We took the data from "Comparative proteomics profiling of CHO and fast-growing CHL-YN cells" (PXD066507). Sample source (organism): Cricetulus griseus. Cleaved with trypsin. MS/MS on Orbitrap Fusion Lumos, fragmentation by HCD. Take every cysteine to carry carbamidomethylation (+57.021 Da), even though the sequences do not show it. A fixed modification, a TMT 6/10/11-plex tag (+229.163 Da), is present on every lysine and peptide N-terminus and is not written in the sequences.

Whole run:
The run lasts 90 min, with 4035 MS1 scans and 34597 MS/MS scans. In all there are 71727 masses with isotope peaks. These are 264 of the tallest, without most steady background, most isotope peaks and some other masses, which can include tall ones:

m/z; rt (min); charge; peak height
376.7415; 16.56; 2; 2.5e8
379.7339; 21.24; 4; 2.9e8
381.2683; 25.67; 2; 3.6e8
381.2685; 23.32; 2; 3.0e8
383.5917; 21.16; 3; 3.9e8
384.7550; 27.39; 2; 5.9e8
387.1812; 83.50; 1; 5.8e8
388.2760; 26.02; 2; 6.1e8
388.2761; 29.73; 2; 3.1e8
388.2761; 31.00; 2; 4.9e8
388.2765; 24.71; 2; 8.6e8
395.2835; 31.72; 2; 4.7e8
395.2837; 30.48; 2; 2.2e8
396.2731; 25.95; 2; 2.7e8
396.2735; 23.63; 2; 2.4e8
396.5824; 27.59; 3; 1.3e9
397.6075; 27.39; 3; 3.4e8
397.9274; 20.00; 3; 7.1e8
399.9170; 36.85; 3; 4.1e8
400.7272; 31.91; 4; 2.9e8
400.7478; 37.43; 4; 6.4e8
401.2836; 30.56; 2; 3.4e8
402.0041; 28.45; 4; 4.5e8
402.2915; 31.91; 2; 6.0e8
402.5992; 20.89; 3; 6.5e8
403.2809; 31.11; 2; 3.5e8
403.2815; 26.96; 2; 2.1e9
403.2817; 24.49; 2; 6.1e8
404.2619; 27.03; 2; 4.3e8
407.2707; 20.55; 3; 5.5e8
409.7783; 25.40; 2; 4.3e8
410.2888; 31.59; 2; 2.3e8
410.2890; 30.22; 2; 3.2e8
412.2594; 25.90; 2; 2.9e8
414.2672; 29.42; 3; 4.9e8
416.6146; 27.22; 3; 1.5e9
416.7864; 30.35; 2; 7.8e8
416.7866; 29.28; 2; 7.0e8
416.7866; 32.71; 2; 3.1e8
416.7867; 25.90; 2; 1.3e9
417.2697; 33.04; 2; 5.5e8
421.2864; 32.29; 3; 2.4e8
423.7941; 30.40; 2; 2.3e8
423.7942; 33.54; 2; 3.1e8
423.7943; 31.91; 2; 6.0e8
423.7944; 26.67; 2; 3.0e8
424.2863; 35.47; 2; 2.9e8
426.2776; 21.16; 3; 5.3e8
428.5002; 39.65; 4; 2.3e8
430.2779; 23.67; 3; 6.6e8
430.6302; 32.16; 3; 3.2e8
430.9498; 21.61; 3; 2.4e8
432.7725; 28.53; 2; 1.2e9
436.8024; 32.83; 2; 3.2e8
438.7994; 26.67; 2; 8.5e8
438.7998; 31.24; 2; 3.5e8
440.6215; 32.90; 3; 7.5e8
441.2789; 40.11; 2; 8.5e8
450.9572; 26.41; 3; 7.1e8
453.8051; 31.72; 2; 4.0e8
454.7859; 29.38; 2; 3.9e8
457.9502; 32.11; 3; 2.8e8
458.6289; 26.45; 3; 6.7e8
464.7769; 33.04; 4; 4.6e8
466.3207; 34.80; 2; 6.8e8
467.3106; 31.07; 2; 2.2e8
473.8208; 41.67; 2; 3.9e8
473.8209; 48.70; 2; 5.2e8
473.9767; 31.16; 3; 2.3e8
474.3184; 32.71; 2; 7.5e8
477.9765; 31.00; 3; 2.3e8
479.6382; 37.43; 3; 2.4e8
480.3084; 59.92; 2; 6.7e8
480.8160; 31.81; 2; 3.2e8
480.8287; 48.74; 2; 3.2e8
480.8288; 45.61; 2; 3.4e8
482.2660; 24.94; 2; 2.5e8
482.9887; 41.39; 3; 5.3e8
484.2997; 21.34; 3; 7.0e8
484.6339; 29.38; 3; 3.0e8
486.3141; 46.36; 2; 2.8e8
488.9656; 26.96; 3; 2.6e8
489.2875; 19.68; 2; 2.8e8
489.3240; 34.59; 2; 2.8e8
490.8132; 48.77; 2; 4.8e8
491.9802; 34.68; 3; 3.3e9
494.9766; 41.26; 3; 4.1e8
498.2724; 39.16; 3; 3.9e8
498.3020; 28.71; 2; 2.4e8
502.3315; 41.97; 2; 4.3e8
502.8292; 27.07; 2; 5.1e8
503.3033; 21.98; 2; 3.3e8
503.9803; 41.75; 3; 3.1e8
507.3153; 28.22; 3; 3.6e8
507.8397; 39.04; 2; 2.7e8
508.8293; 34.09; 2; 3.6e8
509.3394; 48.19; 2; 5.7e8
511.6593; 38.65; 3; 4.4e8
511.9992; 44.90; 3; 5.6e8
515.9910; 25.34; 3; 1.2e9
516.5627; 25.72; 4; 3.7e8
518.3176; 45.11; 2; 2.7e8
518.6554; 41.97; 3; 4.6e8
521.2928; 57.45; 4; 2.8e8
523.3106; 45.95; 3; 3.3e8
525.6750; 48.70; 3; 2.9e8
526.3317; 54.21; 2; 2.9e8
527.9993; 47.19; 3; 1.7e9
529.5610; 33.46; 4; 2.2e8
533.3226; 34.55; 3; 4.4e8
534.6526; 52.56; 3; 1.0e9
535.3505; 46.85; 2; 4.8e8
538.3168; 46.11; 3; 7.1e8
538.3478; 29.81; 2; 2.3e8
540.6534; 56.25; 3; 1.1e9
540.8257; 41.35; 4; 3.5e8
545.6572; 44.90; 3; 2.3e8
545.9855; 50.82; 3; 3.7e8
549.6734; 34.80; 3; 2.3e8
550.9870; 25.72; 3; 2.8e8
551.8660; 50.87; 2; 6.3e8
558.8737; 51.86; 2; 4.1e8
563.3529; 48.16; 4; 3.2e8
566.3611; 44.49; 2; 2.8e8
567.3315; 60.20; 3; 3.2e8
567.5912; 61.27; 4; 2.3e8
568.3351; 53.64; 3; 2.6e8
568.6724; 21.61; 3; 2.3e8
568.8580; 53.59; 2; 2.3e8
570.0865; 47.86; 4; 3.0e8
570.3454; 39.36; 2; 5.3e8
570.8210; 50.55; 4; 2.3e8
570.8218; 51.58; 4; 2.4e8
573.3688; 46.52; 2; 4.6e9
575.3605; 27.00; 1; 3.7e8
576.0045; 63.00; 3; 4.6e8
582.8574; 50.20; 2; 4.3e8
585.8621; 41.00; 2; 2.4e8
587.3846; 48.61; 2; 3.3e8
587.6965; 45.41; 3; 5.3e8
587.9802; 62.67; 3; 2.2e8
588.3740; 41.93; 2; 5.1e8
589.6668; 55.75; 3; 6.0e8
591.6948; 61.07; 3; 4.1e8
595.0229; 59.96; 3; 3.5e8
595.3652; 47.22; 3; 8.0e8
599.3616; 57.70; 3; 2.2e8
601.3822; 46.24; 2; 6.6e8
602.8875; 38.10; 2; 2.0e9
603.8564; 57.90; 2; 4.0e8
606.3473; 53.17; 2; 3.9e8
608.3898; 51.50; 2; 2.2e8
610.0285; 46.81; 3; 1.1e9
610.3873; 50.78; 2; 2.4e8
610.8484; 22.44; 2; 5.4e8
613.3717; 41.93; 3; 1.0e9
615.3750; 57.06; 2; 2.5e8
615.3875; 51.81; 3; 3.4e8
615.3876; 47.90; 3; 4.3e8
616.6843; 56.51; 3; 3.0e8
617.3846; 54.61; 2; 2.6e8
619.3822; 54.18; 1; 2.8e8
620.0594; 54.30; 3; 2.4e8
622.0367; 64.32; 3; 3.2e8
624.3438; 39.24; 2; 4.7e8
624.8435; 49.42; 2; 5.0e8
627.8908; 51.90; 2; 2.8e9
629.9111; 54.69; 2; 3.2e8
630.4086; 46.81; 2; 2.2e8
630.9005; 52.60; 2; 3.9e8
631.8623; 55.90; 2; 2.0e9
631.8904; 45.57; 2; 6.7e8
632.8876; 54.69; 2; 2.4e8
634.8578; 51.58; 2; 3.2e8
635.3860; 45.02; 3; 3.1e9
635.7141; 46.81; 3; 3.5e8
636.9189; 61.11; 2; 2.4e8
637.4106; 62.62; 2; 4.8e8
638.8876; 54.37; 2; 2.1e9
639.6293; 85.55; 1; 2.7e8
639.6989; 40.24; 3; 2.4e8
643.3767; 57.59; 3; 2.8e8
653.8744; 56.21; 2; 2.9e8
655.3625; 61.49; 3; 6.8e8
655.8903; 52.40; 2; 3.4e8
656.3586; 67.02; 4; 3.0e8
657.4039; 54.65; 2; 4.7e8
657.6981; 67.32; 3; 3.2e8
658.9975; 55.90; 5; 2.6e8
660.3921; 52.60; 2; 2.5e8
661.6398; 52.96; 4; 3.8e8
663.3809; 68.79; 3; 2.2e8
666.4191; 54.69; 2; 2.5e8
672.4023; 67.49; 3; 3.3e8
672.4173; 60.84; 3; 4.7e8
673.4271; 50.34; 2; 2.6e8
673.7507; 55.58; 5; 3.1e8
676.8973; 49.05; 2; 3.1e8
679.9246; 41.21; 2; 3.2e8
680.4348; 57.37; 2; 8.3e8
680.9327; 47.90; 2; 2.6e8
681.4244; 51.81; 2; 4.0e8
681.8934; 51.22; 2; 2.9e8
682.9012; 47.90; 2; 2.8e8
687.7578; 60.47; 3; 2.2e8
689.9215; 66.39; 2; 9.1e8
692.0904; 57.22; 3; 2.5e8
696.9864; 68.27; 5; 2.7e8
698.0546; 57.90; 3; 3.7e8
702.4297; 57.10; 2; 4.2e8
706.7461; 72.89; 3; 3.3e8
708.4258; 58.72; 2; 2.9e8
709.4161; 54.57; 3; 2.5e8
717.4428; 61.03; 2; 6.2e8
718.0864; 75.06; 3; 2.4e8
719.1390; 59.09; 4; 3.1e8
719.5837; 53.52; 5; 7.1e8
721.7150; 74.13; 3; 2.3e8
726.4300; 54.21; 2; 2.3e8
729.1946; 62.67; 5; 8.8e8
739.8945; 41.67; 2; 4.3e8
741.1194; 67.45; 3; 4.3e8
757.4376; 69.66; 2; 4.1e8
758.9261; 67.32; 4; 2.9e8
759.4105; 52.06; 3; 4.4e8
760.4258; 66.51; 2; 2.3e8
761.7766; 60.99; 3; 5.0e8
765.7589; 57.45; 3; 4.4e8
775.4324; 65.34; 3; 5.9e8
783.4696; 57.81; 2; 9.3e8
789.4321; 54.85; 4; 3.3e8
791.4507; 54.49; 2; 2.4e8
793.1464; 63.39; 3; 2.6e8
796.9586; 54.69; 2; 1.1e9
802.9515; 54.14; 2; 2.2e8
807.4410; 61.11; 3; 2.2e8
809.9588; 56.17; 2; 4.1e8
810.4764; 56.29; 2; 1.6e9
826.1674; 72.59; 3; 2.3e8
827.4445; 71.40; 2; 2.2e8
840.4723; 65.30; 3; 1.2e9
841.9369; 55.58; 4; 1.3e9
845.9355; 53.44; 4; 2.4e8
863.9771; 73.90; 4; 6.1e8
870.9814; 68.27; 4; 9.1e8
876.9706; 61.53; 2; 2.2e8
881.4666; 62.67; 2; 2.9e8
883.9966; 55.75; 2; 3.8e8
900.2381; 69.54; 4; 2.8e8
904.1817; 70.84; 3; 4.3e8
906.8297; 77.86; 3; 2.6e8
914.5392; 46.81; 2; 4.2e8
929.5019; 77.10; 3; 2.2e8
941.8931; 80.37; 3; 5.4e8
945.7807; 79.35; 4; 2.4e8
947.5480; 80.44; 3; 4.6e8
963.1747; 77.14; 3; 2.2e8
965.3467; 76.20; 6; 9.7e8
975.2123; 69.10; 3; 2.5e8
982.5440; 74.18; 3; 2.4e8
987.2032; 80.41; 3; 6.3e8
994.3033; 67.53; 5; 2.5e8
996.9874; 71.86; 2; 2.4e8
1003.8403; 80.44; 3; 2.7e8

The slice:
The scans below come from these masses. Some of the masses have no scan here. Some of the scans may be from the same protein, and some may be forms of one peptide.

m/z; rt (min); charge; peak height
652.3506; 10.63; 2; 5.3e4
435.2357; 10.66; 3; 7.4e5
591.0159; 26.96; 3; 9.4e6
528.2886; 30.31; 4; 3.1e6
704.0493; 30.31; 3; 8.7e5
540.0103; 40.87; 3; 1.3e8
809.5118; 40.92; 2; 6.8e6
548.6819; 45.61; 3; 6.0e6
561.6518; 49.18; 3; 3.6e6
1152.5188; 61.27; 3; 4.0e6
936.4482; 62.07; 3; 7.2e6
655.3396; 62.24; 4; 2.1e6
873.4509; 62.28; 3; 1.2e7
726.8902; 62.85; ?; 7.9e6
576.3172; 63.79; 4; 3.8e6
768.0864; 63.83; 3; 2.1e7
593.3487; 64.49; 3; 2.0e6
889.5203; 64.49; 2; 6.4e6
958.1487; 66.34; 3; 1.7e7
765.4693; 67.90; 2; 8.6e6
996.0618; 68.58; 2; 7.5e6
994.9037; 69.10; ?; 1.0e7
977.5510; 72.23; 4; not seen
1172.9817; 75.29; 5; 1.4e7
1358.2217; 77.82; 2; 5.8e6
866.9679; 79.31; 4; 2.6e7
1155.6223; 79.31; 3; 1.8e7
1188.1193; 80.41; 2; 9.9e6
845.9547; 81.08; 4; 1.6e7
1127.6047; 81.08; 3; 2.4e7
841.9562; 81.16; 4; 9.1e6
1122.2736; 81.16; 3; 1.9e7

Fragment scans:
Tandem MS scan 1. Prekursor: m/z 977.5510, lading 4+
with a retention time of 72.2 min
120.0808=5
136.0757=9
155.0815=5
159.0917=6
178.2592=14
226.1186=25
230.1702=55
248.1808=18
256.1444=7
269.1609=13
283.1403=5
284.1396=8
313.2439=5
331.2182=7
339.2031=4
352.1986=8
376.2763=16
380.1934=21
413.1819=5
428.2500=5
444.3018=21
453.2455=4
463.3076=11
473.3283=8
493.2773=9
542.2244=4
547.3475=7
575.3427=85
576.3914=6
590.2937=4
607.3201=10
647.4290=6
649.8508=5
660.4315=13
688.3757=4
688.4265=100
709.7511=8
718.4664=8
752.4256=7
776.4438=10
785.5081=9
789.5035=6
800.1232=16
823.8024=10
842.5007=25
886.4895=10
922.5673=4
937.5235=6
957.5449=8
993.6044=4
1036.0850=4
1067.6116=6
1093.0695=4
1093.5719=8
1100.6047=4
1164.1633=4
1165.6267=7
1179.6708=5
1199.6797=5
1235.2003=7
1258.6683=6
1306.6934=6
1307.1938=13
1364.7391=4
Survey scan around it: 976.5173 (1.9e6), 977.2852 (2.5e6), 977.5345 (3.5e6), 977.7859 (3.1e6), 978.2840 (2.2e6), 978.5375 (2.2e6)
Interpretation: AVGKEELGKNINADEAAAMGAVYQAAALSK 90%
From: Hypoxia up-regulated protein 1 (HYOU1, Q60432)
Assigned peaks: 230.17 cleaved tag | 800.12 b17^3+ | 376.28 y1 | 463.31 y2 | 823.80 b18^3+ | 886.49 b20^3+ | 776.44 b16^3+ | 136.08 Y immonium | 709.75 b14^3+ | 718.47 y5 | 1235.20 b18^2+ | 647.43 y4 | 789.50 y6 | 576.39 y3 | 1199.68 b17^2+ | 1364.74 b21^2+ | 1164.16 b16^2+
Likely also present: TLMIPGPQLNPWEEYEEIKGEAHKPQLA [z=4] - 428.25 y4 | 444.30 b2 | 575.34 b3 | 688.43 b4 | 785.51 y5 | 842.50 b6 | 922.57 y6 | 993.60 y7 | 1067.61 b8 | 1179.67 y9

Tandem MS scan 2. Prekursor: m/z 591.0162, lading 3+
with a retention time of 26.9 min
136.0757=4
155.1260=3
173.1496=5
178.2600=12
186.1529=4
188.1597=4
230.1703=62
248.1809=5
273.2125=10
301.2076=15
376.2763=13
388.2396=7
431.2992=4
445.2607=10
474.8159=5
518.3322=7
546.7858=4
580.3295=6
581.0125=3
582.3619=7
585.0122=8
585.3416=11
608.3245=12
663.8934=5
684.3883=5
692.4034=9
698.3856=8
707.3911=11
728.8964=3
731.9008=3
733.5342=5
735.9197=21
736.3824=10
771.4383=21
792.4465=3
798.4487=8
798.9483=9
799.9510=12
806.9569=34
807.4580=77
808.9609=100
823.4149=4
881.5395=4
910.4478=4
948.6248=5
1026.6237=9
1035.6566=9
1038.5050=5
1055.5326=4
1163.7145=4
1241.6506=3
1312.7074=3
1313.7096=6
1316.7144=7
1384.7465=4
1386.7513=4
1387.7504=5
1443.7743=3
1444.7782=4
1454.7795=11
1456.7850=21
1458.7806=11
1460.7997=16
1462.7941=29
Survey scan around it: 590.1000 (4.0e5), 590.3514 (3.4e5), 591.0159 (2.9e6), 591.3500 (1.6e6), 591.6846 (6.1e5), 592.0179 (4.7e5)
Interpretation: ASGYQSSQKK 99%
From: Heparin binding growth factor (Hdgf, A0A8C2LZG3)
Assigned peaks: 230.17 cleaved tag | 735.92 y9^2+ | 301.21 b1 | 376.28 y1 | 608.32 b4 | 585.34 prec-NH3^3+ | 736.38 b5 | 445.26 b3 | 273.21 a1 | 1035.66 y5 | 692.40 y8^2+ | 698.39 b9^2+ | 585.01 prec-H2O^3+ | 518.33 y5^2+ | 388.24 b2 | 582.36 y6^2+ | 580.33 a4 | 948.62 y4 | 663.89 y7^2+ | 474.82 y4^2+ | 1038.51 b8 | 733.53 y2 | 910.45 b7 | 823.41 b6 | 136.08 Y immonium | 1163.71 y6 | 431.30 y3^2+

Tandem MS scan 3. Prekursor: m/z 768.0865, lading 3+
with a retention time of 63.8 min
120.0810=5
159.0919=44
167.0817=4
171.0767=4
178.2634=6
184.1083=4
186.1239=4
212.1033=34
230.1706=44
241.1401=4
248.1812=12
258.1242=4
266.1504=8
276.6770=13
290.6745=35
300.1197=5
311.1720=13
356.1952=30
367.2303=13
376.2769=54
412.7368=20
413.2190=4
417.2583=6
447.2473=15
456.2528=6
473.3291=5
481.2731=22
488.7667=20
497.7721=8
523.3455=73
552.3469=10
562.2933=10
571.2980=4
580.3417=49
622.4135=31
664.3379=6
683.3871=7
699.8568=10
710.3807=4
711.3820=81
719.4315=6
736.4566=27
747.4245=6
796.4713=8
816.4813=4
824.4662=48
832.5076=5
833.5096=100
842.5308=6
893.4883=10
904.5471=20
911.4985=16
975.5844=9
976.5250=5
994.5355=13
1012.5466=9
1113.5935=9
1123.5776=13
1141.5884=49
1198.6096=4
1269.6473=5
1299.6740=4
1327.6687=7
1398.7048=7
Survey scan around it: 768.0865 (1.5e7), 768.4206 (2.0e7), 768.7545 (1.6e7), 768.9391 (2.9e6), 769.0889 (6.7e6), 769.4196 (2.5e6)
Interpretation: HNVMISTEWAAPNVFK 99%
From: Methanethiol oxidase (H671_1g1427, A0A2Z6L8N0)
Assigned peaks: 833.51 y5 | 711.38 b4 | 523.35 y2 | 376.28 y1 | 580.34 b3 | 1141.59 b8 | 824.47 b5 | 159.09 W immonium | 230.17 cleaved tag | 290.67 b3^2+ | 212.10 internal PN | 622.41 y3 | 356.20 b4^2+ | 736.46 y4 | 481.27 b2 | 412.74 b5^2+ | 904.55 y6 | 911.50 b6 | 447.25 b6-H2O^2+ | 311.17 internal PNV | 1123.58 b8-H2O | 994.54 b7-H2O | 367.23 b1 | 552.35 a3 | 562.29 b8-H2O^2+ | 893.49 b6-H2O | 699.86 b10^2+ | 975.58 y7 | 1012.55 b7 | 1113.59 a8 | 796.47 a5 | 497.77 b7-H2O^2+ | 1398.70 b10 | 1327.67 b9 | 683.39 a4 | 456.25 b6^2+ | 417.26 y5^2+ | 719.43 y4-NH3 | 664.34 b9^2+ | 120.08 F immonium | 816.48 y5-NH3 | 258.12 internal WA | 241.14 b2^2+ | 1299.67 a9 | 571.30 b8^2+ | 184.11 internal PN-CO

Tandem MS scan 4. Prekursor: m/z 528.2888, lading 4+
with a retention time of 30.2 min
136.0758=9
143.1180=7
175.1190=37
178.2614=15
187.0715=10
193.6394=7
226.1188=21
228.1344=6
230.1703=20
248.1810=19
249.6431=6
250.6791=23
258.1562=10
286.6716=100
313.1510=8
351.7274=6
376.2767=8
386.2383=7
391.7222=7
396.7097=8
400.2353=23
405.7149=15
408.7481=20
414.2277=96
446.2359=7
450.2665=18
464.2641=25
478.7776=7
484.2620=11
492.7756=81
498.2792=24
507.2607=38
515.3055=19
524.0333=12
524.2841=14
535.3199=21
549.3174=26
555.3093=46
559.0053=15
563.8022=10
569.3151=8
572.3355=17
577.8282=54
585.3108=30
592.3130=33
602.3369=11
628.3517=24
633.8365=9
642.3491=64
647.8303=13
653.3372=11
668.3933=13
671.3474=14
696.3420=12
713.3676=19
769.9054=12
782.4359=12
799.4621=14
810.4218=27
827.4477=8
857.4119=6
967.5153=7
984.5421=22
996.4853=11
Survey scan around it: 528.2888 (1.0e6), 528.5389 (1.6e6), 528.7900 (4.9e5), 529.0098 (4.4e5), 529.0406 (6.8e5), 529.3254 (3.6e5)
Interpretation: RADLNQGIGEPQSPSRR 99%
From: EF-hand domain-containing protein D2 isoform X2 (Efhd2, A0A9J7FB61)
Assigned peaks: 286.67 b3^2+ | 414.23 y7^2+ | 492.78 b7^2+ | 642.35 b10^2+ | 577.83 b9^2+ | 555.31 b3-NH3 | 507.26 y9^2+ | 175.12 y1 | 592.31 y11^2+ | 585.31 y5-NH3 | 810.42 y7-NH3 | 549.32 b8^2+ | 464.26 b6^2+ | 498.28 y4-NH3 | 400.24 b5^2+ | 984.54 b7 | 226.12 internal PQ | 230.17 cleaved tag | 713.37 y13^2+ | 515.31 y4 | 572.34 b3 | 405.71 y7-NH3^2+ | 799.46 b5 | 524.28 prec-NH3^4+ isotope | 668.39 b4-NH3 | 647.83 y12-NH3^2+ | 769.91 y14^2+ | 782.44 b5-NH3 | 524.03 prec-NH3^4+ | 602.34 y5 | 484.26 b7-NH3^2+ | 996.49 y9-NH3 | 653.34 internal PQSPSR | 187.07 internal AD | 563.80 y10^2+ | 258.16 y4^2+ | 633.84 b10-NH3^2+ | 569.32 b9-NH3^2+ | 827.45 y7 | 313.15 internal PQS | 391.72 b5-NH3^2+ | 193.64 b1^2+ | 967.52 b7-NH3 | 228.13 internal LN | 249.64 y4-NH3^2+

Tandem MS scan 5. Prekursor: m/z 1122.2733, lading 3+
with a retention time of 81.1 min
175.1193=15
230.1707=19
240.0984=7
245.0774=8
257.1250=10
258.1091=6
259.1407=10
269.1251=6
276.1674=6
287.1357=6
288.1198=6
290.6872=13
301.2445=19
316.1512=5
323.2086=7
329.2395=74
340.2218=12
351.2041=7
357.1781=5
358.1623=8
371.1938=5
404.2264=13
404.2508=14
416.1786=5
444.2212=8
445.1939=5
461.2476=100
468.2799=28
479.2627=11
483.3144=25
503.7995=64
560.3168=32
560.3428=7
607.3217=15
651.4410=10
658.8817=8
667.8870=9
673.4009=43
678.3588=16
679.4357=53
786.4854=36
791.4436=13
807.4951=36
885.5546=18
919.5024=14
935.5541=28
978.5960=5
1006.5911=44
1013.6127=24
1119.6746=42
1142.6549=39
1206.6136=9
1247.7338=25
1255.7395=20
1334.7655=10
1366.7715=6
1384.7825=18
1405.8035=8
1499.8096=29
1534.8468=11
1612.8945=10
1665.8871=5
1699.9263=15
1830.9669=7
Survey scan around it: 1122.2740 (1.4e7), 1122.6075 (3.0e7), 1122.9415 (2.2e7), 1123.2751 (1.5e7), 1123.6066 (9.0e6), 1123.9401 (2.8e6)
Interpretation: VPGPVQQALQSAEMSLDEIEQVILVGGATR 99%
From: Hypoxia up-regulated protein 1 (HYOU1, Q60432)
Assigned peaks: 461.25 y5 | 329.24 b1 | 679.44 b5 | 1006.59 b8 | 673.40 y7 | 1119.67 b9 | 1142.65 y11 | 807.50 b6 | 786.49 y8 | 560.32 y6 | 1499.81 y14 | 935.55 b7 | 483.31 b3 | 1247.73 b10 | 1013.61 y10 | 1255.74 y12 | 301.24 a1 | 230.17 cleaved tag | 1384.78 y13 | 885.55 y9 | 175.12 y1 | 607.32 internal PGPVQQ | 1699.93 y16 | 404.23 y4 | 1534.85 b13 | 479.26 internal PGPVQ | 257.13 internal QQ | 651.44 a5 | 1612.89 y15 | 259.14 y2-NH3 | 1334.77 b11 | 444.22 y5-NH3 | 245.08 internal DE | 1405.80 b12 | 358.16 internal LDE | 240.10 internal EQ-H2O | 1830.97 y17 | 351.20 internal PGPV | 288.12 internal SAE | 1366.77 y13-H2O | 269.13 internal QSA-H2O | 276.17 y2 | 258.11 internal EQ | 287.14 internal QSA | 316.15 internal SLD | 978.60 a8 | 445.19 internal SLDE | 1665.89 b14 | 371.19 internal IEQ | 416.18 internal QSAE | 357.18 internal EQV

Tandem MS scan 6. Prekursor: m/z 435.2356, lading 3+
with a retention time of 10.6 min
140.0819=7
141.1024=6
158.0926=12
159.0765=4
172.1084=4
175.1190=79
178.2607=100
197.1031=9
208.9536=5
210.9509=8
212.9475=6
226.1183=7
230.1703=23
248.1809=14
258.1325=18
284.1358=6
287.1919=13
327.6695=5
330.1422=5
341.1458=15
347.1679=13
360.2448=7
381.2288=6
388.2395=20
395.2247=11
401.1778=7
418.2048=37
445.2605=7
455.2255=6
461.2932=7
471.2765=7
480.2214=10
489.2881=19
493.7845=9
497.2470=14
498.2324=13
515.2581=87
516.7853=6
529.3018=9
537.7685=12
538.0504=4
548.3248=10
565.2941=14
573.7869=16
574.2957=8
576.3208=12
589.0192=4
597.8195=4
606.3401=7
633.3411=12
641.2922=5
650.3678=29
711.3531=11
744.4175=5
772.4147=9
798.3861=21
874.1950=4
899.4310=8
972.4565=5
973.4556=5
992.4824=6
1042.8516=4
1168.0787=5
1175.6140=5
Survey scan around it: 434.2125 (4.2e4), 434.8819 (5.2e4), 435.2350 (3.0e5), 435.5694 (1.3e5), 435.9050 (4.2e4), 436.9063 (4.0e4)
Interpretation: GTTSGRPAGDR 99%
From: Ubiquitin carboxyl-terminal hydrolase (Mindy1, A0A9J7F7Q8)
Assigned peaks: 515.26 y5 | 175.12 y1 | 418.20 y4 | 230.17 cleaved tag | 798.39 y8-NH3 | 388.24 b2 | 489.29 b3 | 258.13 y5^2+ | 341.15 internal PAGD | 565.29 b10^2+ | 497.25 y5-H2O | 287.19 b1 | 347.17 y3 | 498.23 y5-NH3 | 576.32 b4 | 158.09 y1-NH3 | 633.34 b5 | 395.22 b6^2+ | 711.35 y7-NH3 | 548.32 a4 | 772.41 b6-NH3 | 899.43 y9-NH3 | 360.24 a2 | 226.12 internal PAG | 401.18 y4-NH3 | 461.29 a3 | 471.28 b3-H2O | 330.14 y3-NH3 | 327.67 y6-NH3^2+

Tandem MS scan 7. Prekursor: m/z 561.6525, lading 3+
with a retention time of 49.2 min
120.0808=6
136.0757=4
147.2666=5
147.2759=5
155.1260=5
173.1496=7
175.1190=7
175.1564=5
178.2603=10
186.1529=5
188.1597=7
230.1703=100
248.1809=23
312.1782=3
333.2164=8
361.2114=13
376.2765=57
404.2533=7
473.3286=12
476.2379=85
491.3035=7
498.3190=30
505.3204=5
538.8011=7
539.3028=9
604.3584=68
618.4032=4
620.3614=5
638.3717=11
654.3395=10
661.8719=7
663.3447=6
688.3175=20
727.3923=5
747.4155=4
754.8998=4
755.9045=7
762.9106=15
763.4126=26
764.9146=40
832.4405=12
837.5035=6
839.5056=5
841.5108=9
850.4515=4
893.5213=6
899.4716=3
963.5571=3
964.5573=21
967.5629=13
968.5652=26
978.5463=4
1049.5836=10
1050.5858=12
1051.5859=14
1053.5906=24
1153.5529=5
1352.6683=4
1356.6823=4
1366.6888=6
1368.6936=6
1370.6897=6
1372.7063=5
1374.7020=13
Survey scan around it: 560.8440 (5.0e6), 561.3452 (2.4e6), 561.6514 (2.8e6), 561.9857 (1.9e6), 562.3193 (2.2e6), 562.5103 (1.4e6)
Interpretation: MDPDKFDK 99%
From: DNA primase large subunit (I79_016555, G3HZP7)
Assigned peaks: 230.17 cleaved tag | 476.24 b2 | 604.36 y6^2+ | 376.28 y1 | 498.32 y4^2+ | 688.32 b4 | 361.21 b1 | 832.44 internal PDKFD | 638.37 y3 | 654.34 b7^2+ | 333.22 a1 | 661.87 y7^2+ | 491.30 y2 | 120.08 F immonium | 620.36 y3-H2O

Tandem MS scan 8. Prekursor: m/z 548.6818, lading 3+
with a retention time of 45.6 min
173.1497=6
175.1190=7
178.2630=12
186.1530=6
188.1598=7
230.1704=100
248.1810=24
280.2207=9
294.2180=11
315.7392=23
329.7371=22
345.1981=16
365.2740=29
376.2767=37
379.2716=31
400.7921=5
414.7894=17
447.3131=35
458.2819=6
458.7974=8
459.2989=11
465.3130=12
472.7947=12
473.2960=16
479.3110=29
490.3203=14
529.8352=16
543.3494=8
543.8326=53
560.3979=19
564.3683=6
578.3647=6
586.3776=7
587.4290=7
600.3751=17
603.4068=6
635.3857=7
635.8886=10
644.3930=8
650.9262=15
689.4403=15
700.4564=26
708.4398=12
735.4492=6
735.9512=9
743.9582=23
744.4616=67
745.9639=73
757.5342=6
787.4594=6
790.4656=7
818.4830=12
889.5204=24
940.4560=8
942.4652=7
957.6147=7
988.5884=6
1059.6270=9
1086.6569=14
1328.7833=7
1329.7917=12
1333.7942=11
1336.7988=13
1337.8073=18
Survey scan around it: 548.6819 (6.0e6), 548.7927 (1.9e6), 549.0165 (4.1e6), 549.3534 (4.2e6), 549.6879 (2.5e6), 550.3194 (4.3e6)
Interpretation: DLKEPLNK 90%
From: Bcl-2-like protein 13 (Bcl2l13, G3HQ88)
Assigned peaks: 230.17 cleaved tag | 376.28 y1 | 700.46 y4 | 473.30 y2-NH3 | 345.20 b1 | 490.32 y2 | 472.79 b4^2+ | 586.38 y3-NH3 | 603.41 y3 | 458.28 b2

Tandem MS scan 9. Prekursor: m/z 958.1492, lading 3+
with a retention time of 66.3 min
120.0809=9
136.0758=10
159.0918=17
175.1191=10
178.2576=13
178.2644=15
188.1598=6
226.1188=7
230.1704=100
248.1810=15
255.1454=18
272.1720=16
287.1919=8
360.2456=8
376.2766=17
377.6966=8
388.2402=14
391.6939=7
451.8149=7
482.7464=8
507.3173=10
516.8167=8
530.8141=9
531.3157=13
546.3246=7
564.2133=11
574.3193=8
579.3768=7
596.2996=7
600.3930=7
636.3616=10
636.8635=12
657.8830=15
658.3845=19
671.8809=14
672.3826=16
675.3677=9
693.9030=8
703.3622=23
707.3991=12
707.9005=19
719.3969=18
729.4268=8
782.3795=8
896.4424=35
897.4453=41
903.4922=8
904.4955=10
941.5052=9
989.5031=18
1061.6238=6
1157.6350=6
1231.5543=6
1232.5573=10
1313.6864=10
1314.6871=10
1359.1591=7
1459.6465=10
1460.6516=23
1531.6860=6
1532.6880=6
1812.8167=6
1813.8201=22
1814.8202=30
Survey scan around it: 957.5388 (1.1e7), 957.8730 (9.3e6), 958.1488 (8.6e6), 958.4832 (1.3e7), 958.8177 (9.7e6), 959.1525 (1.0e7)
Interpretation: GTWEKPGGAAPMGYDFWYQPR 99%
From: Methanethiol oxidase (H671_1g1427, A0A2Z6L8N0)
Assigned peaks: 230.17 cleaved tag | 896.44 y6 | 703.36 b4 | 707.90 b10^2+ isotope | 255.15 y2-NH3 | 159.09 W immonium | 672.38 b9^2+ isotope | 272.17 y2 | 671.88 b9^2+ | 388.24 b2 | 636.86 b8^2+ isotope | 707.40 b10^2+ | 564.21 internal PMGYD | 636.36 b8^2+ | 1459.65 y11 | 136.08 Y immonium | 175.12 y1 | 675.37 a4 | 530.81 b5^2+ | 120.08 F immonium | 574.32 b3 | 287.19 b1 | 360.25 a2 | 546.32 a3 | 1812.82 y16 | 1231.55 y9

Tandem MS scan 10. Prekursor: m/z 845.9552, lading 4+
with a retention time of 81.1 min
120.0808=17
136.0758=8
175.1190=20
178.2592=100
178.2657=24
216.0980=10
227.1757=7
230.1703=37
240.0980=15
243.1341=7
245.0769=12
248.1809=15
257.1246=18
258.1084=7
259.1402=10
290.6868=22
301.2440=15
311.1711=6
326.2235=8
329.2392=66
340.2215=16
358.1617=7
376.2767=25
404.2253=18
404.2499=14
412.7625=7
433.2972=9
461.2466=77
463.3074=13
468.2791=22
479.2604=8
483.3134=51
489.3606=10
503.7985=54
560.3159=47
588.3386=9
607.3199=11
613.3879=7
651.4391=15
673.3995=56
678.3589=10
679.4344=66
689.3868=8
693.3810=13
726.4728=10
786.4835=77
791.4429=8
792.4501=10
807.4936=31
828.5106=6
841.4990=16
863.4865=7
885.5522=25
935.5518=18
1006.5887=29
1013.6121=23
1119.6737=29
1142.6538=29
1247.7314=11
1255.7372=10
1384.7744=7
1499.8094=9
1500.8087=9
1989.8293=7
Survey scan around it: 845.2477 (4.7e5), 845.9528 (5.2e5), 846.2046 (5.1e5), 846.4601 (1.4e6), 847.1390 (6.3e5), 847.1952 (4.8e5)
Relative to scan 5, the neutral mass is about 15.99 Da heavier. The peaks in common include that scan's y7, y8, y9, y10, y11, y12, y13 and y14.
Interpretation: VPGPVQQALQSAEM(ox)SLDEIEQVILVGGATR 99%
From: Hypoxia up-regulated protein 1 (HYOU1, Q60432)
Assigned peaks: 461.25 y5 | 786.48 y8 | 679.43 b5 | 329.24 b1 | 673.40 y7 | 483.31 b3 | 560.32 y6 | 230.17 cleaved tag | 807.49 b6 | 1142.65 y11 | 1119.67 b9 | 1006.59 b8 | 885.55 y9 | 1013.61 y10 | 175.12 y1 | 404.23 y4 | 257.12 internal QQ | 935.55 b7 | 301.24 a1 | 240.10 internal EQ-H2O | 651.44 a5 | 245.08 internal DE | 1247.73 b10 | 607.32 internal PGPVQQ | 1255.74 y12 | 216.10 internal QS | 259.14 y2-NH3 | 1500.81 y14 isotope | 1499.81 y14 | 479.26 internal PGPVQ | 258.11 internal EQ | 1384.77 y13 | 243.13 internal EI | 227.18 internal IL | 358.16 internal LDE

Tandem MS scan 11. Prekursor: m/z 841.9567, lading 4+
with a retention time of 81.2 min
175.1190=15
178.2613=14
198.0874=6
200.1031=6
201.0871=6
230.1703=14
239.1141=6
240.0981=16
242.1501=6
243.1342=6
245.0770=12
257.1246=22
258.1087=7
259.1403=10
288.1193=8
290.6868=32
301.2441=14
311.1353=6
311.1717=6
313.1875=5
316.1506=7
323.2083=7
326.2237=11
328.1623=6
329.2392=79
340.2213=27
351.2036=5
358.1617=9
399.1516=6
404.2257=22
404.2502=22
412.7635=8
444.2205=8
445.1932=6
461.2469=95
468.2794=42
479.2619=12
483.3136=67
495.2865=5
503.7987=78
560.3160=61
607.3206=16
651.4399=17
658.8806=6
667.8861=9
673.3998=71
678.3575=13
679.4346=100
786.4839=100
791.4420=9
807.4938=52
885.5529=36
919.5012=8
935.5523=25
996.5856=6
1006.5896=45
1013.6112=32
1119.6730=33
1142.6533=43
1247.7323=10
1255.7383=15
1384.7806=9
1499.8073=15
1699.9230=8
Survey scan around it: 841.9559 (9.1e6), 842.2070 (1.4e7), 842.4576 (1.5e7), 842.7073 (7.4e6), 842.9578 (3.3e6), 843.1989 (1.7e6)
Same neutral mass as scan 5, at another charge and at about the same time. Shared peaks include that scan's y8, y9, y10, y11, y12, y13, y14 and y16.
Interpretation: VPGPVQQALQSAEMSLDEIEQVILVGGATR 99%
From: Hypoxia up-regulated protein 1 (HYOU1, Q60432)
Assigned peaks: 786.48 y8 | 679.43 b5 | 461.25 y5 | 329.24 b1 | 673.40 y7 | 483.31 b3 | 560.32 y6 | 807.49 b6 | 1006.59 b8 | 1142.65 y11 | 885.55 y9 | 1119.67 b9 | 1013.61 y10 | 935.55 b7 | 257.12 internal QQ | 404.23 y4 | 651.44 a5 | 240.10 internal EQ-H2O | 607.32 internal PGPVQQ | 175.12 y1 | 1499.81 y14 | 1255.74 y12 | 301.24 a1 | 230.17 cleaved tag | 245.08 internal DE | 479.26 internal PGPVQ | 1247.73 b10 | 259.14 y2-NH3 | 1384.78 y13 | 358.16 internal LDE | 444.22 y5-NH3 | 1699.92 y16 | 288.12 internal SAE | 258.11 internal EQ | 316.15 internal SLD | 242.15 internal LQ | 201.09 internal AE | 243.13 internal EI | 445.19 internal SLDE | 200.10 internal QA | 996.59 y10-NH3 | 328.16 internal QQA | 313.19 internal QAL | 351.20 internal PGPV

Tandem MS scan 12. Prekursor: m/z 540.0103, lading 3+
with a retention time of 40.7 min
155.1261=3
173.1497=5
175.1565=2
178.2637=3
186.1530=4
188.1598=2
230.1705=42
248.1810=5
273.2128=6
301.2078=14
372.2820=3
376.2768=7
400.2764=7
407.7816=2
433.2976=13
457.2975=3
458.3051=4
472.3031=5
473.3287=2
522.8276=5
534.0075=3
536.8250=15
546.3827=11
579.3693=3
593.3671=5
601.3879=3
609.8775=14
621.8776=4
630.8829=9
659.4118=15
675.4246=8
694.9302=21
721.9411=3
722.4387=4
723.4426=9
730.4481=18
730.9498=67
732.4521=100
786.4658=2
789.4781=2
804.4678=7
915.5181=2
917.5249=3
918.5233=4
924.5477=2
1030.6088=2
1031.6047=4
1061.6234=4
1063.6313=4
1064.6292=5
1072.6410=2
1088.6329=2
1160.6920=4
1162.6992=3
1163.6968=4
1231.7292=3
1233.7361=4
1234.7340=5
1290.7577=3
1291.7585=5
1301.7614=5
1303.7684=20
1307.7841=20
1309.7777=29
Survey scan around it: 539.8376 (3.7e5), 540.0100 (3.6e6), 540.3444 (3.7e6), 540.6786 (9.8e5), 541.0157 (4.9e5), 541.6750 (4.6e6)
Interpretation: AVGKEELGK 99%
From: Hypoxia up-regulated protein 1 (HYOU1, Q60432)
Assigned peaks: 230.17 cleaved tag | 659.41 y8^2+ | 536.83 b6^2+ | 301.21 b1 | 609.88 y7^2+ | 433.30 y2 | 546.38 y3 | 675.42 y4 | 804.47 y5 | 400.28 b2 | 376.28 y1 | 273.21 a1 | 472.30 b5^2+ | 593.37 b7^2+ | 621.88 b8^2+ | 372.28 a2 | 534.01 prec-H2O^3+ | 457.30 b3 | 1072.64 b6 | 407.78 b4^2+

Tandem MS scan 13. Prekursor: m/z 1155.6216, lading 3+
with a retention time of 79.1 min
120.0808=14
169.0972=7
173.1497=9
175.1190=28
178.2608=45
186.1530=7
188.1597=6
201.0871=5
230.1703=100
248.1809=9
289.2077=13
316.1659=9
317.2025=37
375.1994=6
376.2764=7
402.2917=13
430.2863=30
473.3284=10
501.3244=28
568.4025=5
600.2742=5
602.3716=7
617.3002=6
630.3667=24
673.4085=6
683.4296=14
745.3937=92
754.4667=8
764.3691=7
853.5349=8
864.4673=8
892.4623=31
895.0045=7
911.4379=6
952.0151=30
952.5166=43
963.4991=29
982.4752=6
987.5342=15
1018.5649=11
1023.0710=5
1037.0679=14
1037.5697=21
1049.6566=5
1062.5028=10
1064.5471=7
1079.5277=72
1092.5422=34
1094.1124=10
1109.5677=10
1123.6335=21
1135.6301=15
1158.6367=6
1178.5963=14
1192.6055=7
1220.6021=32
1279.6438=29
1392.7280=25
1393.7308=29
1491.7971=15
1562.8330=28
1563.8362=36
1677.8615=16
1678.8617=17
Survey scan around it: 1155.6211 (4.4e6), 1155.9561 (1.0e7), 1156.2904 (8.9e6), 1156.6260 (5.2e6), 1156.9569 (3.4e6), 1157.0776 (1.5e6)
Interpretation: SLAEDFAEQPIKDAVITVPAFFNQAER 99%
From: Hypoxia up-regulated protein 1 (HYOU1, Q60432)
Assigned peaks: 230.17 cleaved tag | 745.39 b5 | 1079.53 y9 | 952.52 b13^2+ isotope | 317.20 b1 | 1563.84 y14 isotope | 1092.54 b8 | 1220.60 b9 | 892.46 b6 | 952.02 b13^2+ | 430.29 b2 | 1393.73 y12 isotope | 963.50 b7 | 1279.64 y11 | 1562.83 y14 | 175.12 y1 | 501.32 b3 | 1392.73 y12 | 630.37 b4 | 1037.57 b15^2+ isotope | 1678.86 y15 isotope | 1677.86 y15 | 1491.80 y13 | 987.53 b14^2+ | 1135.63 b17-NH3^2+ | 683.43 internal PIKD | 120.08 F immonium | 1178.60 y10 | 1037.07 b15^2+ | 402.29 a2 | 289.21 a1 | 1062.50 y9-NH3 | 473.33 a3 | 316.17 internal PAF | 853.53 internal PIKDAV | 864.47 a6 | 754.47 internal PIKDA | 169.10 internal PA | 602.37 a4 | 764.37 y6 | 1192.61 a9 | 1064.55 a8 | 617.30 y5 | 911.44 y7 | 982.48 y8 | 375.20 y3 | 201.09 internal AE | 600.27 y5-NH3 | 568.40 internal PIK

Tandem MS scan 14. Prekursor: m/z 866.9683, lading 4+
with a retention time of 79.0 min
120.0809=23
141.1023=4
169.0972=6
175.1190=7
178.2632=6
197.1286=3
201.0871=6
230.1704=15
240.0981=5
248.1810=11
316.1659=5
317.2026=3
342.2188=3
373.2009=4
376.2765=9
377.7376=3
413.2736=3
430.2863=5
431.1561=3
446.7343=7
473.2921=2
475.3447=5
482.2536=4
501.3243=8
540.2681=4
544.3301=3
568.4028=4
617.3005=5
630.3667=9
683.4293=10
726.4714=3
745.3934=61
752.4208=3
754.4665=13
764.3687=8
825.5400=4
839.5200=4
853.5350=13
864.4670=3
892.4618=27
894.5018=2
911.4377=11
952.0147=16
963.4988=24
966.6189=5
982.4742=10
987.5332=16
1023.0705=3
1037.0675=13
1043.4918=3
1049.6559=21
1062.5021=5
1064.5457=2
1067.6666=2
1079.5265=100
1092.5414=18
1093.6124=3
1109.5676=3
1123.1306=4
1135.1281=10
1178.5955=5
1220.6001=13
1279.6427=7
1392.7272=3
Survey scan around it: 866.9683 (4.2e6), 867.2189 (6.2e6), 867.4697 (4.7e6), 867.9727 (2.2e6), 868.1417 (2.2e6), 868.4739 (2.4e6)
The same neutral mass as scan 13, in a different charge state and at about the same time. Recurring here: scan 13's y5, y6, y7, y8, y9, y10, y11 and y12.
Interpretation: SLAEDFAEQPIKDAVITVPAFFNQAER 99%
From: Hypoxia up-regulated protein 1 (HYOU1, Q60432)
Assigned peaks: 1079.53 y9 | 745.39 b5 | 892.46 b6 | 963.50 b7 | 120.08 F immonium | 1092.54 b8 | 952.01 b13^2+ | 987.53 b14^2+ | 230.17 cleaved tag | 1220.60 b9 | 754.47 internal PIKDA | 1037.07 b15^2+ | 853.54 internal PIKDAV | 911.44 y7 | 683.43 internal PIKD | 1135.13 b17-H2O^2+ | 982.47 y8 | 630.37 b4 | 764.37 y6 | 501.32 b3 | 1279.64 y11 | 175.12 y1 | 169.10 internal PA | 201.09 internal AE | 430.29 b2 | 1062.50 y9-NH3 | 316.17 internal PAF | 617.30 y5 | 1178.60 y10 | 540.27 y9^2+ | 141.10 internal PA-CO | 568.40 internal PIK | 1123.13 y18^2+ | 1392.73 y12 | 317.20 b1 | 544.33 internal KDA | 864.47 a6 | 1093.61 b16^2+ | 197.13 internal VP | 413.27 internal VITV | 473.29 internal KD | 1064.55 a8 | 894.50 b12^2+

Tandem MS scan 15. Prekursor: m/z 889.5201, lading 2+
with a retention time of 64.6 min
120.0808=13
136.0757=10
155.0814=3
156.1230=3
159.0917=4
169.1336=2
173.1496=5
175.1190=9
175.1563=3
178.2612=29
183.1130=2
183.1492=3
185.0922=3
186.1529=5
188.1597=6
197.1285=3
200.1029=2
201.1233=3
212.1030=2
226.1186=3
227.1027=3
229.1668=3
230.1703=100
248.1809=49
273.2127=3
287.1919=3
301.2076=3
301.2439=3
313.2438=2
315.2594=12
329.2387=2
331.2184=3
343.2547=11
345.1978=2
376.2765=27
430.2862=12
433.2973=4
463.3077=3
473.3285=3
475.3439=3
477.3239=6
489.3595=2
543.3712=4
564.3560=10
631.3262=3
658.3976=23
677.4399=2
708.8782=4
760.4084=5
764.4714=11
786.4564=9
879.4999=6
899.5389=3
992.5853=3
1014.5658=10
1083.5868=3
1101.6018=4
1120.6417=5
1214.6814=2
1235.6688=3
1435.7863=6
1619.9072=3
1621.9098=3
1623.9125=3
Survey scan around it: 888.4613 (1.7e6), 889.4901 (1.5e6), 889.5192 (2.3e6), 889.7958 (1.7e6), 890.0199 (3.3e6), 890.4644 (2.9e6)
Interpretation: ISLDQIDSLSTK 99%
From: DNA primase large subunit (I79_016555, G3HZP7)
Assigned peaks: 230.17 cleaved tag | 376.28 y1 | 658.40 b4 | 430.29 b2 | 315.26 a1 | 343.25 b1 | 764.47 y5 | 1014.57 b7 | 564.36 y3 | 786.46 b5 | 879.50 y6 | 477.32 y2 | 1435.79 y11 | 1120.64 y8 | 543.37 b3 | 1101.60 b8 | 992.59 y7 | 899.54 b6 | 1235.67 y9 | 1083.59 b8-H2O | 677.44 y4 | 1214.68 b9

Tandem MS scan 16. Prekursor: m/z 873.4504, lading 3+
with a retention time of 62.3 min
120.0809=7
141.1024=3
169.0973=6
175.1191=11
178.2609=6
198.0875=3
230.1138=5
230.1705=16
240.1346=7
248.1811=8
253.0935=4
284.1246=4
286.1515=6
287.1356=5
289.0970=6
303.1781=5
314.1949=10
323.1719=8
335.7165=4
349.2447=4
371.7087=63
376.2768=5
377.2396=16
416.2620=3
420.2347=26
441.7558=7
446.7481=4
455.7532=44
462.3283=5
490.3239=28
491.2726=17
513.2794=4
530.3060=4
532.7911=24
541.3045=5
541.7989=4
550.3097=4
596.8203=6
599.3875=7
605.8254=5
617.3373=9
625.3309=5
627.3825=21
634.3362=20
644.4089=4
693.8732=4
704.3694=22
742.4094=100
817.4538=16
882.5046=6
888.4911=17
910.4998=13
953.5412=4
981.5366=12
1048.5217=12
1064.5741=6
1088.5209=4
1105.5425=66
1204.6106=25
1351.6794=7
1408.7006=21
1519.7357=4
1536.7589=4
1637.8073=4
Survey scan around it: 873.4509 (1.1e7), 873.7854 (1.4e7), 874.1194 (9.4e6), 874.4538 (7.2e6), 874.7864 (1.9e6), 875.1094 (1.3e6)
Interpretation: FLHDPAATQGFVGCALSSNIQR 99%
From: Methanethiol oxidase (H671_1g1427, A0A2Z6L8N0)
Assigned peaks: 742.41 b4 | 1105.54 y10 | 371.71 b4^2+ | 455.75 b6^2+ | 490.32 b2 | 420.23 b5^2+ | 1204.61 y11 | 532.79 b8-H2O^2+ | 704.37 y6 | 1408.70 y13 | 627.38 b3 | 634.34 b10^2+ | 491.27 b7^2+ | 888.49 y8 | 377.24 b1 | 230.17 cleaved tag | 817.45 y7 | 910.50 b6 | 1048.52 y9 | 981.54 b7 | 175.12 y1 | 314.19 b3^2+ | 617.34 y5 | 120.08 F immonium | 1351.68 y12 | 599.39 a3 | 240.13 internal PAA | 169.10 internal PA | 286.15 y2-NH3 | 596.82 b9-H2O^2+ | 289.10 internal GCA | 1064.57 b8-H2O | 882.50 a6 | 605.83 b9^2+ | 287.14 internal TQG | 625.33 b10-H2O^2+ | 230.11 internal TQ | 303.18 y2 | 462.33 a2 | 1536.76 y14 | 349.24 a1 | 446.75 b6-H2O^2+ | 1637.81 y15 | 541.80 b8^2+ | 953.54 a7 | 530.31 y4 | 284.12 internal DPA | 513.28 y4-NH3 | 1088.52 y10-NH3 | 253.09 internal HD | 1519.74 y14-NH3 | 141.10 internal PA-CO | 416.26 y3

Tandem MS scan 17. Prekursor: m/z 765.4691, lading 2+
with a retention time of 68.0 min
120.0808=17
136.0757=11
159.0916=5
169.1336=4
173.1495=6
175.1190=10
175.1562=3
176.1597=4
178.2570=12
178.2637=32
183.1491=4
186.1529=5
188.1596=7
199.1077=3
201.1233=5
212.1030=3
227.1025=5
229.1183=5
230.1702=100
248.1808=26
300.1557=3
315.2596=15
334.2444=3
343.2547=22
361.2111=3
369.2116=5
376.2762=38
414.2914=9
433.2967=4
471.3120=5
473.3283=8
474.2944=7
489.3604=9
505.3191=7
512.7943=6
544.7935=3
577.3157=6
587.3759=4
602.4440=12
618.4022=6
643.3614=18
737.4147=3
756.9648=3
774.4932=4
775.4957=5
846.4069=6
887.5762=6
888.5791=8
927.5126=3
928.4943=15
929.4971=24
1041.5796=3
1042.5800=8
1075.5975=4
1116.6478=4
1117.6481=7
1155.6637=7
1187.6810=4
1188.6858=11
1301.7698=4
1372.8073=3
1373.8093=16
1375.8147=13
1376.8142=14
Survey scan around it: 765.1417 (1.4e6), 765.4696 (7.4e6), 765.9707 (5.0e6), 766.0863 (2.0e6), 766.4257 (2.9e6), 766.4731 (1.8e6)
Interpretation: LAGGDLGDLLK 99%
From: Nuclear factor NF-kappa-B p100 subunit (Nfkb2, A0A9J7JKN4)
Assigned peaks: 230.17 cleaved tag | 376.28 y1 | 343.25 b1 | 643.36 b5 | 315.26 a1 | 928.49 b8 | 602.44 y3 | 414.29 b2 | 489.36 y2 | 887.58 y6 | 471.31 b3 | 1116.65 y9 | 774.49 y5 | 1187.68 y10 | 1041.58 b9

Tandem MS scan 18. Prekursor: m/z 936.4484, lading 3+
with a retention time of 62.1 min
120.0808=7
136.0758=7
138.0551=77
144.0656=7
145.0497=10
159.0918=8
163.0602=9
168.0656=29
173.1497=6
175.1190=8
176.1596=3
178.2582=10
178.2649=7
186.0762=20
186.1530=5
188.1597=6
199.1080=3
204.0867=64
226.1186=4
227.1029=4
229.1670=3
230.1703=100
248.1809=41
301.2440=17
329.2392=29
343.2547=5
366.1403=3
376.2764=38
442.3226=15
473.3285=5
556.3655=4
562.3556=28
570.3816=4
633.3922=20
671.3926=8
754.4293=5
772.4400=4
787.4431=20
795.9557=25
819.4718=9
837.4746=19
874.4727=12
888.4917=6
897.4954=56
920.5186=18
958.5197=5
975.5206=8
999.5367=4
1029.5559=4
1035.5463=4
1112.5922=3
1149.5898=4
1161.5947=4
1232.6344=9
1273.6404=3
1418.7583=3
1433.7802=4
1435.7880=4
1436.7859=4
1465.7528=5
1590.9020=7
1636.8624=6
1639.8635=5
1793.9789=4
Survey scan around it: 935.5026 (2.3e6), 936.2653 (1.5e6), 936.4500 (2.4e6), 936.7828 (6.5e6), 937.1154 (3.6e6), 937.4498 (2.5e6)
Interpretation: VIN(HexNAc2Hex5)DTWAWK 90%
From: Hypoxia up-regulated protein 1 (HYOU1, Q60432)
Assigned peaks: 230.17 cleaved tag | 138.06 oxonium HexNAc fragment | 204.09 oxonium HexNAc | 897.50 Y1^2+ | 376.28 y1 | 168.07 oxonium HexNAc-2H2O | 329.24 b1 | 562.36 y2 | 795.96 Y0^2+ | 186.08 oxonium HexNAc-H2O | 633.39 y3 | 920.52 y5 | 301.24 a1 | 442.32 b2 | 819.47 y4 | 671.39 b4 | 159.09 W immonium | 144.07 oxonium HexNAc fragment | 1590.90 Y0 | 958.52 b6 | 754.43 b5-H2O | 1149.59 y7 | 1793.98 Y1 | 772.44 b5 | 1029.56 b7 | 1035.55 y6 | 556.37 b3 | 366.14 oxonium HexHexNAc

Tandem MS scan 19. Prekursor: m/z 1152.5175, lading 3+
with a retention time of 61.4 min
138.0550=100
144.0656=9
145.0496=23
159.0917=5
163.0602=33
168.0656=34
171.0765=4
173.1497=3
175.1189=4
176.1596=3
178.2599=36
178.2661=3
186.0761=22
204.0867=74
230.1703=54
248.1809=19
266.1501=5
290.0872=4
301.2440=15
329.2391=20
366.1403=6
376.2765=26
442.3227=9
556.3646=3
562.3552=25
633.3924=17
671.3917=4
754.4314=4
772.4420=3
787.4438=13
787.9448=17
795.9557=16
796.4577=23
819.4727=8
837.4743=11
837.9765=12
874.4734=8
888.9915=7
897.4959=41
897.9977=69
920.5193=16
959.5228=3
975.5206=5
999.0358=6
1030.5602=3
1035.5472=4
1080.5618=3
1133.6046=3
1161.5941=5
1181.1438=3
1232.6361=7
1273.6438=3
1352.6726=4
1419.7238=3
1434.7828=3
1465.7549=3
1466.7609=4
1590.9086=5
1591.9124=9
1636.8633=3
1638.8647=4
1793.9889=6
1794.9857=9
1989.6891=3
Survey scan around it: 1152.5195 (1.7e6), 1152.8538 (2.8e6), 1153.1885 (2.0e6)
Interpretation: VIN(HexNAc2Hex9)DTWAWK 90%
From: Hypoxia up-regulated protein 1 (HYOU1, Q60432)
Assigned peaks: 138.06 oxonium HexNAc fragment | 204.09 oxonium HexNAc | 898.00 Y1^2+ isotope | 230.17 cleaved tag | 897.50 Y1^2+ | 168.07 oxonium HexNAc-2H2O | 376.28 y1 | 562.36 y2 | 796.46 Y0^2+ isotope | 186.08 oxonium HexNAc-H2O | 329.24 b1 | 633.39 y3 | 795.96 Y0^2+ | 920.52 y5 | 301.24 a1 | 442.32 b2 | 1794.99 Y1 isotope | 144.07 oxonium HexNAc fragment | 1591.91 Y0 isotope | 819.47 y4 | 1793.99 Y1 | 366.14 oxonium HexHexNAc | 999.04 Y2^2+ | 159.09 W immonium | 1590.91 Y0 | 671.39 b4 | 1035.55 y6 | 754.43 b5-H2O | 556.36 b3 | 772.44 b5

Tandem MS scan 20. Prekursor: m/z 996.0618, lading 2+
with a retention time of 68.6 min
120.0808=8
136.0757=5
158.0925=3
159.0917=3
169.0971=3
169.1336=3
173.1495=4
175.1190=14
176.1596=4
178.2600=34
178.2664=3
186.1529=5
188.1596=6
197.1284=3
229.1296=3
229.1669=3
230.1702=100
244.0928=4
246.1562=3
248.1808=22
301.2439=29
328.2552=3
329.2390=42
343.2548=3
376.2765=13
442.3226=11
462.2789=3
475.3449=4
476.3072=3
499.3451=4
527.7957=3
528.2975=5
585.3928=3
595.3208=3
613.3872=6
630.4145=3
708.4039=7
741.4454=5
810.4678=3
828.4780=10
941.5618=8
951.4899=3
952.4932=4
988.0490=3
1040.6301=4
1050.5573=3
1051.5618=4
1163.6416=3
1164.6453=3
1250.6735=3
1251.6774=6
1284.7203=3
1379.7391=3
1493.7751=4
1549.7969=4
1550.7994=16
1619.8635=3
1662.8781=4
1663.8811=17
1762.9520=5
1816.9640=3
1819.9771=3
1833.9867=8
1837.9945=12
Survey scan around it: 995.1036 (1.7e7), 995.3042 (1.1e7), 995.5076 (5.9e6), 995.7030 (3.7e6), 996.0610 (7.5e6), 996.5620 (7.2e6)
Interpretation: VIGNQSLVNELTFTAR 99%
From: Delta(3,5)-Delta(2,4)-dienoyl-CoA isomerase, mitochondrial (Ech1, A0A8C2QK02)
Assigned peaks: 230.17 cleaved tag | 329.24 b1 | 301.24 a1 | 175.12 y1 | 442.32 b2 | 828.48 b6 | 941.56 b7 | 120.08 F immonium | 708.40 y6 | 613.39 b4 | 741.45 b5 | 499.35 b3 | 1549.80 y14 | 1040.63 b8 | 1051.56 y9 isotope | 1662.88 y15 | 952.49 y8 isotope | 1250.67 y11 | 951.49 y8 | 1164.65 y10 isotope | 595.32 y5 | 1050.56 y9 | 158.09 y1-NH3 | 585.39 a4 | 229.13 y2-NH3 | 246.16 y2 | 1163.64 y10 | 810.47 b6-H2O

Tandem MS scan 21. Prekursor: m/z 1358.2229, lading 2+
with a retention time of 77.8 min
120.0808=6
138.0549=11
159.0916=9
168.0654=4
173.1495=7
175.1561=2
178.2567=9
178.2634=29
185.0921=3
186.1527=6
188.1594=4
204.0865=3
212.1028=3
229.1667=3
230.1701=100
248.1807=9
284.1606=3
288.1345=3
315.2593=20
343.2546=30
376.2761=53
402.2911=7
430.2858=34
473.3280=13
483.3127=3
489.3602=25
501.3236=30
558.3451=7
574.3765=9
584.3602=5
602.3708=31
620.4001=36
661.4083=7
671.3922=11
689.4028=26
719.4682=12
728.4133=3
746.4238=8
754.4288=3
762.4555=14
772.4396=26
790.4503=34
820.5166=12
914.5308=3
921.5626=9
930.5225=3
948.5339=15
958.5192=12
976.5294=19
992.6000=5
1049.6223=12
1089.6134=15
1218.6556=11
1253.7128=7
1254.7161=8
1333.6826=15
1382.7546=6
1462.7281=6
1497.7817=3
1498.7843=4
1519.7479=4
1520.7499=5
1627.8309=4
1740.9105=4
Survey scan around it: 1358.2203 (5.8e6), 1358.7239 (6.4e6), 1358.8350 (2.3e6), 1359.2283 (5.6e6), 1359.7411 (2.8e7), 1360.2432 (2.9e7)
Interpretation: LSATSTWLEDEGFGATTVMLK 99%
From: Hypoxia up-regulated protein 1 (HYOU1, Q60432)
Assigned peaks: 230.17 cleaved tag | 376.28 y1 | 620.40 y3 | 790.45 b6 | 430.29 b2 | 602.37 b4 | 501.32 b3 | 343.25 b1 | 772.44 b6-H2O | 689.40 b5 | 489.36 y2 | 315.26 a1 | 976.53 b7 | 948.53 a7 | 1333.68 b10 | 1089.61 b8 | 762.46 a6 | 473.33 a3 | 820.52 y5 | 719.47 y4 | 958.52 b7-H2O | 1049.62 y8 | 1218.66 b9 | 671.39 b5-H2O | 921.56 y6 | 574.38 a4 | 159.09 W immonium | 1254.72 y10 isotope | 1253.71 y10 | 402.29 a2 | 661.41 a5 | 1462.73 b11 | 120.08 F immonium | 1382.75 y11 | 992.60 y7 | 584.36 b4-H2O | 1520.75 b12 isotope | 1519.75 b12 | 1498.78 y12 isotope | 288.13 internal TW | 483.31 b3-H2O | 1497.78 y12

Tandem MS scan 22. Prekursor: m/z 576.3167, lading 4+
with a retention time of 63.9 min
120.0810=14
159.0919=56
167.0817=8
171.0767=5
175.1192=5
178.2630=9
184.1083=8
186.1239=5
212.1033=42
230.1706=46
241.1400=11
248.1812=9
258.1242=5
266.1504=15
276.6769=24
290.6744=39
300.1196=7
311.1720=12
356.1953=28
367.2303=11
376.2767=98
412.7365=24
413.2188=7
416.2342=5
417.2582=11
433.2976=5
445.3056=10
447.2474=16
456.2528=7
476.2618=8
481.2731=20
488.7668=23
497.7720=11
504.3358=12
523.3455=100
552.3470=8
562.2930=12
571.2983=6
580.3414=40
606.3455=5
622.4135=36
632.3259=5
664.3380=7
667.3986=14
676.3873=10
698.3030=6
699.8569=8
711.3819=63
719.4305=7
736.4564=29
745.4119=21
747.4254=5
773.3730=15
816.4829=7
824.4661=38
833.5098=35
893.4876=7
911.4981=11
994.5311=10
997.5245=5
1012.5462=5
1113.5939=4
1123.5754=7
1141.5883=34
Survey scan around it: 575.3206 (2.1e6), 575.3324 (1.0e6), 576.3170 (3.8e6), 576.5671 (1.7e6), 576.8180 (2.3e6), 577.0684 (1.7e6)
The same neutral mass as scan 3, in a different charge state and at about the same time. The peaks in common include that scan's b9^2+, b10^2+, y1, y2, y3, y4, y5 and y5^2+.
Interpretation: HNVMISTEWAAPNVFK 99%
From: Methanethiol oxidase (H671_1g1427, A0A2Z6L8N0)
Assigned peaks: 523.35 y2 | 376.28 y1 | 711.38 b4 | 159.09 W immonium | 230.17 cleaved tag | 212.10 internal PN | 580.34 b3 | 290.67 b3^2+ | 824.47 b5 | 622.41 y3 | 833.51 y5 | 1141.59 b8 | 736.46 y4 | 356.20 b4^2+ | 412.74 b5^2+ | 481.27 b2 | 447.25 b6-H2O^2+ | 120.08 F immonium | 311.17 internal PNV | 562.29 b8-H2O^2+ | 367.23 b1 | 417.26 y5^2+ | 911.50 b6 | 497.77 b7-H2O^2+ | 241.14 b2^2+ | 994.53 b7-H2O | 184.11 internal PN-CO | 699.86 b10^2+ | 552.35 a3 | 893.49 b6-H2O | 816.48 y5-NH3 | 664.34 b9^2+ | 456.25 b6^2+ | 1123.58 b8-H2O | 719.43 y4-NH3 | 571.30 b8^2+ | 258.12 internal WA | 1012.55 b7 | 1113.59 a8

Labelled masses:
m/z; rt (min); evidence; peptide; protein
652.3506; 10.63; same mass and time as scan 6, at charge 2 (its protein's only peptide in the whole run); GTTSGRPAGDR; Mindy1 (rests on one peptide)
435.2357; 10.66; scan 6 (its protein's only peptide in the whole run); GTTSGRPAGDR; Mindy1 (rests on one peptide)
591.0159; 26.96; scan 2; ASGYQSSQKK; Hdgf
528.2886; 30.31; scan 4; RADLNQGIGEPQSPSRR; Efhd2
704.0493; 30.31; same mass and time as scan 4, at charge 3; RADLNQGIGEPQSPSRR; Efhd2
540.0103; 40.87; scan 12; AVGKEELGK; HYOU1
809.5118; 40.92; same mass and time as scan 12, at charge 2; AVGKEELGK; HYOU1
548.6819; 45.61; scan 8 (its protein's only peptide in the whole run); DLKEPLNK; Bcl2l13 (rests on one peptide)
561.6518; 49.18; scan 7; MDPDKFDK; DNA primase large subunit (G3HZP7)
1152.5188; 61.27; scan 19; VIN(HexNAc2Hex9)DTWAWK; HYOU1
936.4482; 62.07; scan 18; VIN(HexNAc2Hex5)DTWAWK; HYOU1
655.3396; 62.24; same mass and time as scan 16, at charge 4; FLHDPAATQGFVGCALSSNIQR; Methanethiol oxidase (A0A2Z6L8N0)
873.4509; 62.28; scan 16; FLHDPAATQGFVGCALSSNIQR; Methanethiol oxidase (A0A2Z6L8N0)
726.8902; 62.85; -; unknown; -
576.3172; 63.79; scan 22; HNVMISTEWAAPNVFK; Methanethiol oxidase (A0A2Z6L8N0)
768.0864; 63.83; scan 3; HNVMISTEWAAPNVFK; Methanethiol oxidase (A0A2Z6L8N0)
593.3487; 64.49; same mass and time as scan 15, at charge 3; ISLDQIDSLSTK; DNA primase large subunit (G3HZP7)
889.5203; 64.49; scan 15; ISLDQIDSLSTK; DNA primase large subunit (G3HZP7)
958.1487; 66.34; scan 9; GTWEKPGGAAPMGYDFWYQPR; Methanethiol oxidase (A0A2Z6L8N0)
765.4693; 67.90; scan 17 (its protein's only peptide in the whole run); LAGGDLGDLLK; Nfkb2 (rests on one peptide)
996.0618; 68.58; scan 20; VIGNQSLVNELTFTAR; Ech1
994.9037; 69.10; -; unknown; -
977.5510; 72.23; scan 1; AVGKEELGKNINADEAAAMGAVYQAAALSK; HYOU1
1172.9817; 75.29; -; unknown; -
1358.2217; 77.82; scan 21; LSATSTWLEDEGFGATTVMLK; HYOU1
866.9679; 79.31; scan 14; SLAEDFAEQPIKDAVITVPAFFNQAER; HYOU1
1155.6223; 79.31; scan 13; SLAEDFAEQPIKDAVITVPAFFNQAER; HYOU1
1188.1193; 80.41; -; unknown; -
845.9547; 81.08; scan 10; VPGPVQQALQSAEM(ox)SLDEIEQVILVGGATR; HYOU1
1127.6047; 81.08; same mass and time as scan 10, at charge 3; VPGPVQQALQSAEM(ox)SLDEIEQVILVGGATR; HYOU1
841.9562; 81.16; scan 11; VPGPVQQALQSAEMSLDEIEQVILVGGATR; HYOU1
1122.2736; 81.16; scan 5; VPGPVQQALQSAEMSLDEIEQVILVGGATR; HYOU1

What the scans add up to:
- Scans 1, 5, 10, 11, 12, 13, 14, 18, 19 and 21: 6 peptides of Hypoxia up-regulated protein 1 (HYOU1, Q60432). These scans cover residues 159-185, 359-388, 399-428, 775-795 and 860-868 of its 999 residues.
- Scans 3, 9, 16 and 22: 3 peptides of Methanethiol oxidase (H671_1g1427, A0A2Z6L8N0). These scans cover residues 279-315 and 359-380 of its 576 residues.
- Scans 7 and 15: 2 peptides of DNA primase large subunit (I79_016555, G3HZP7). These scans cover residues 271-282 and 336-343 of its 507 residues.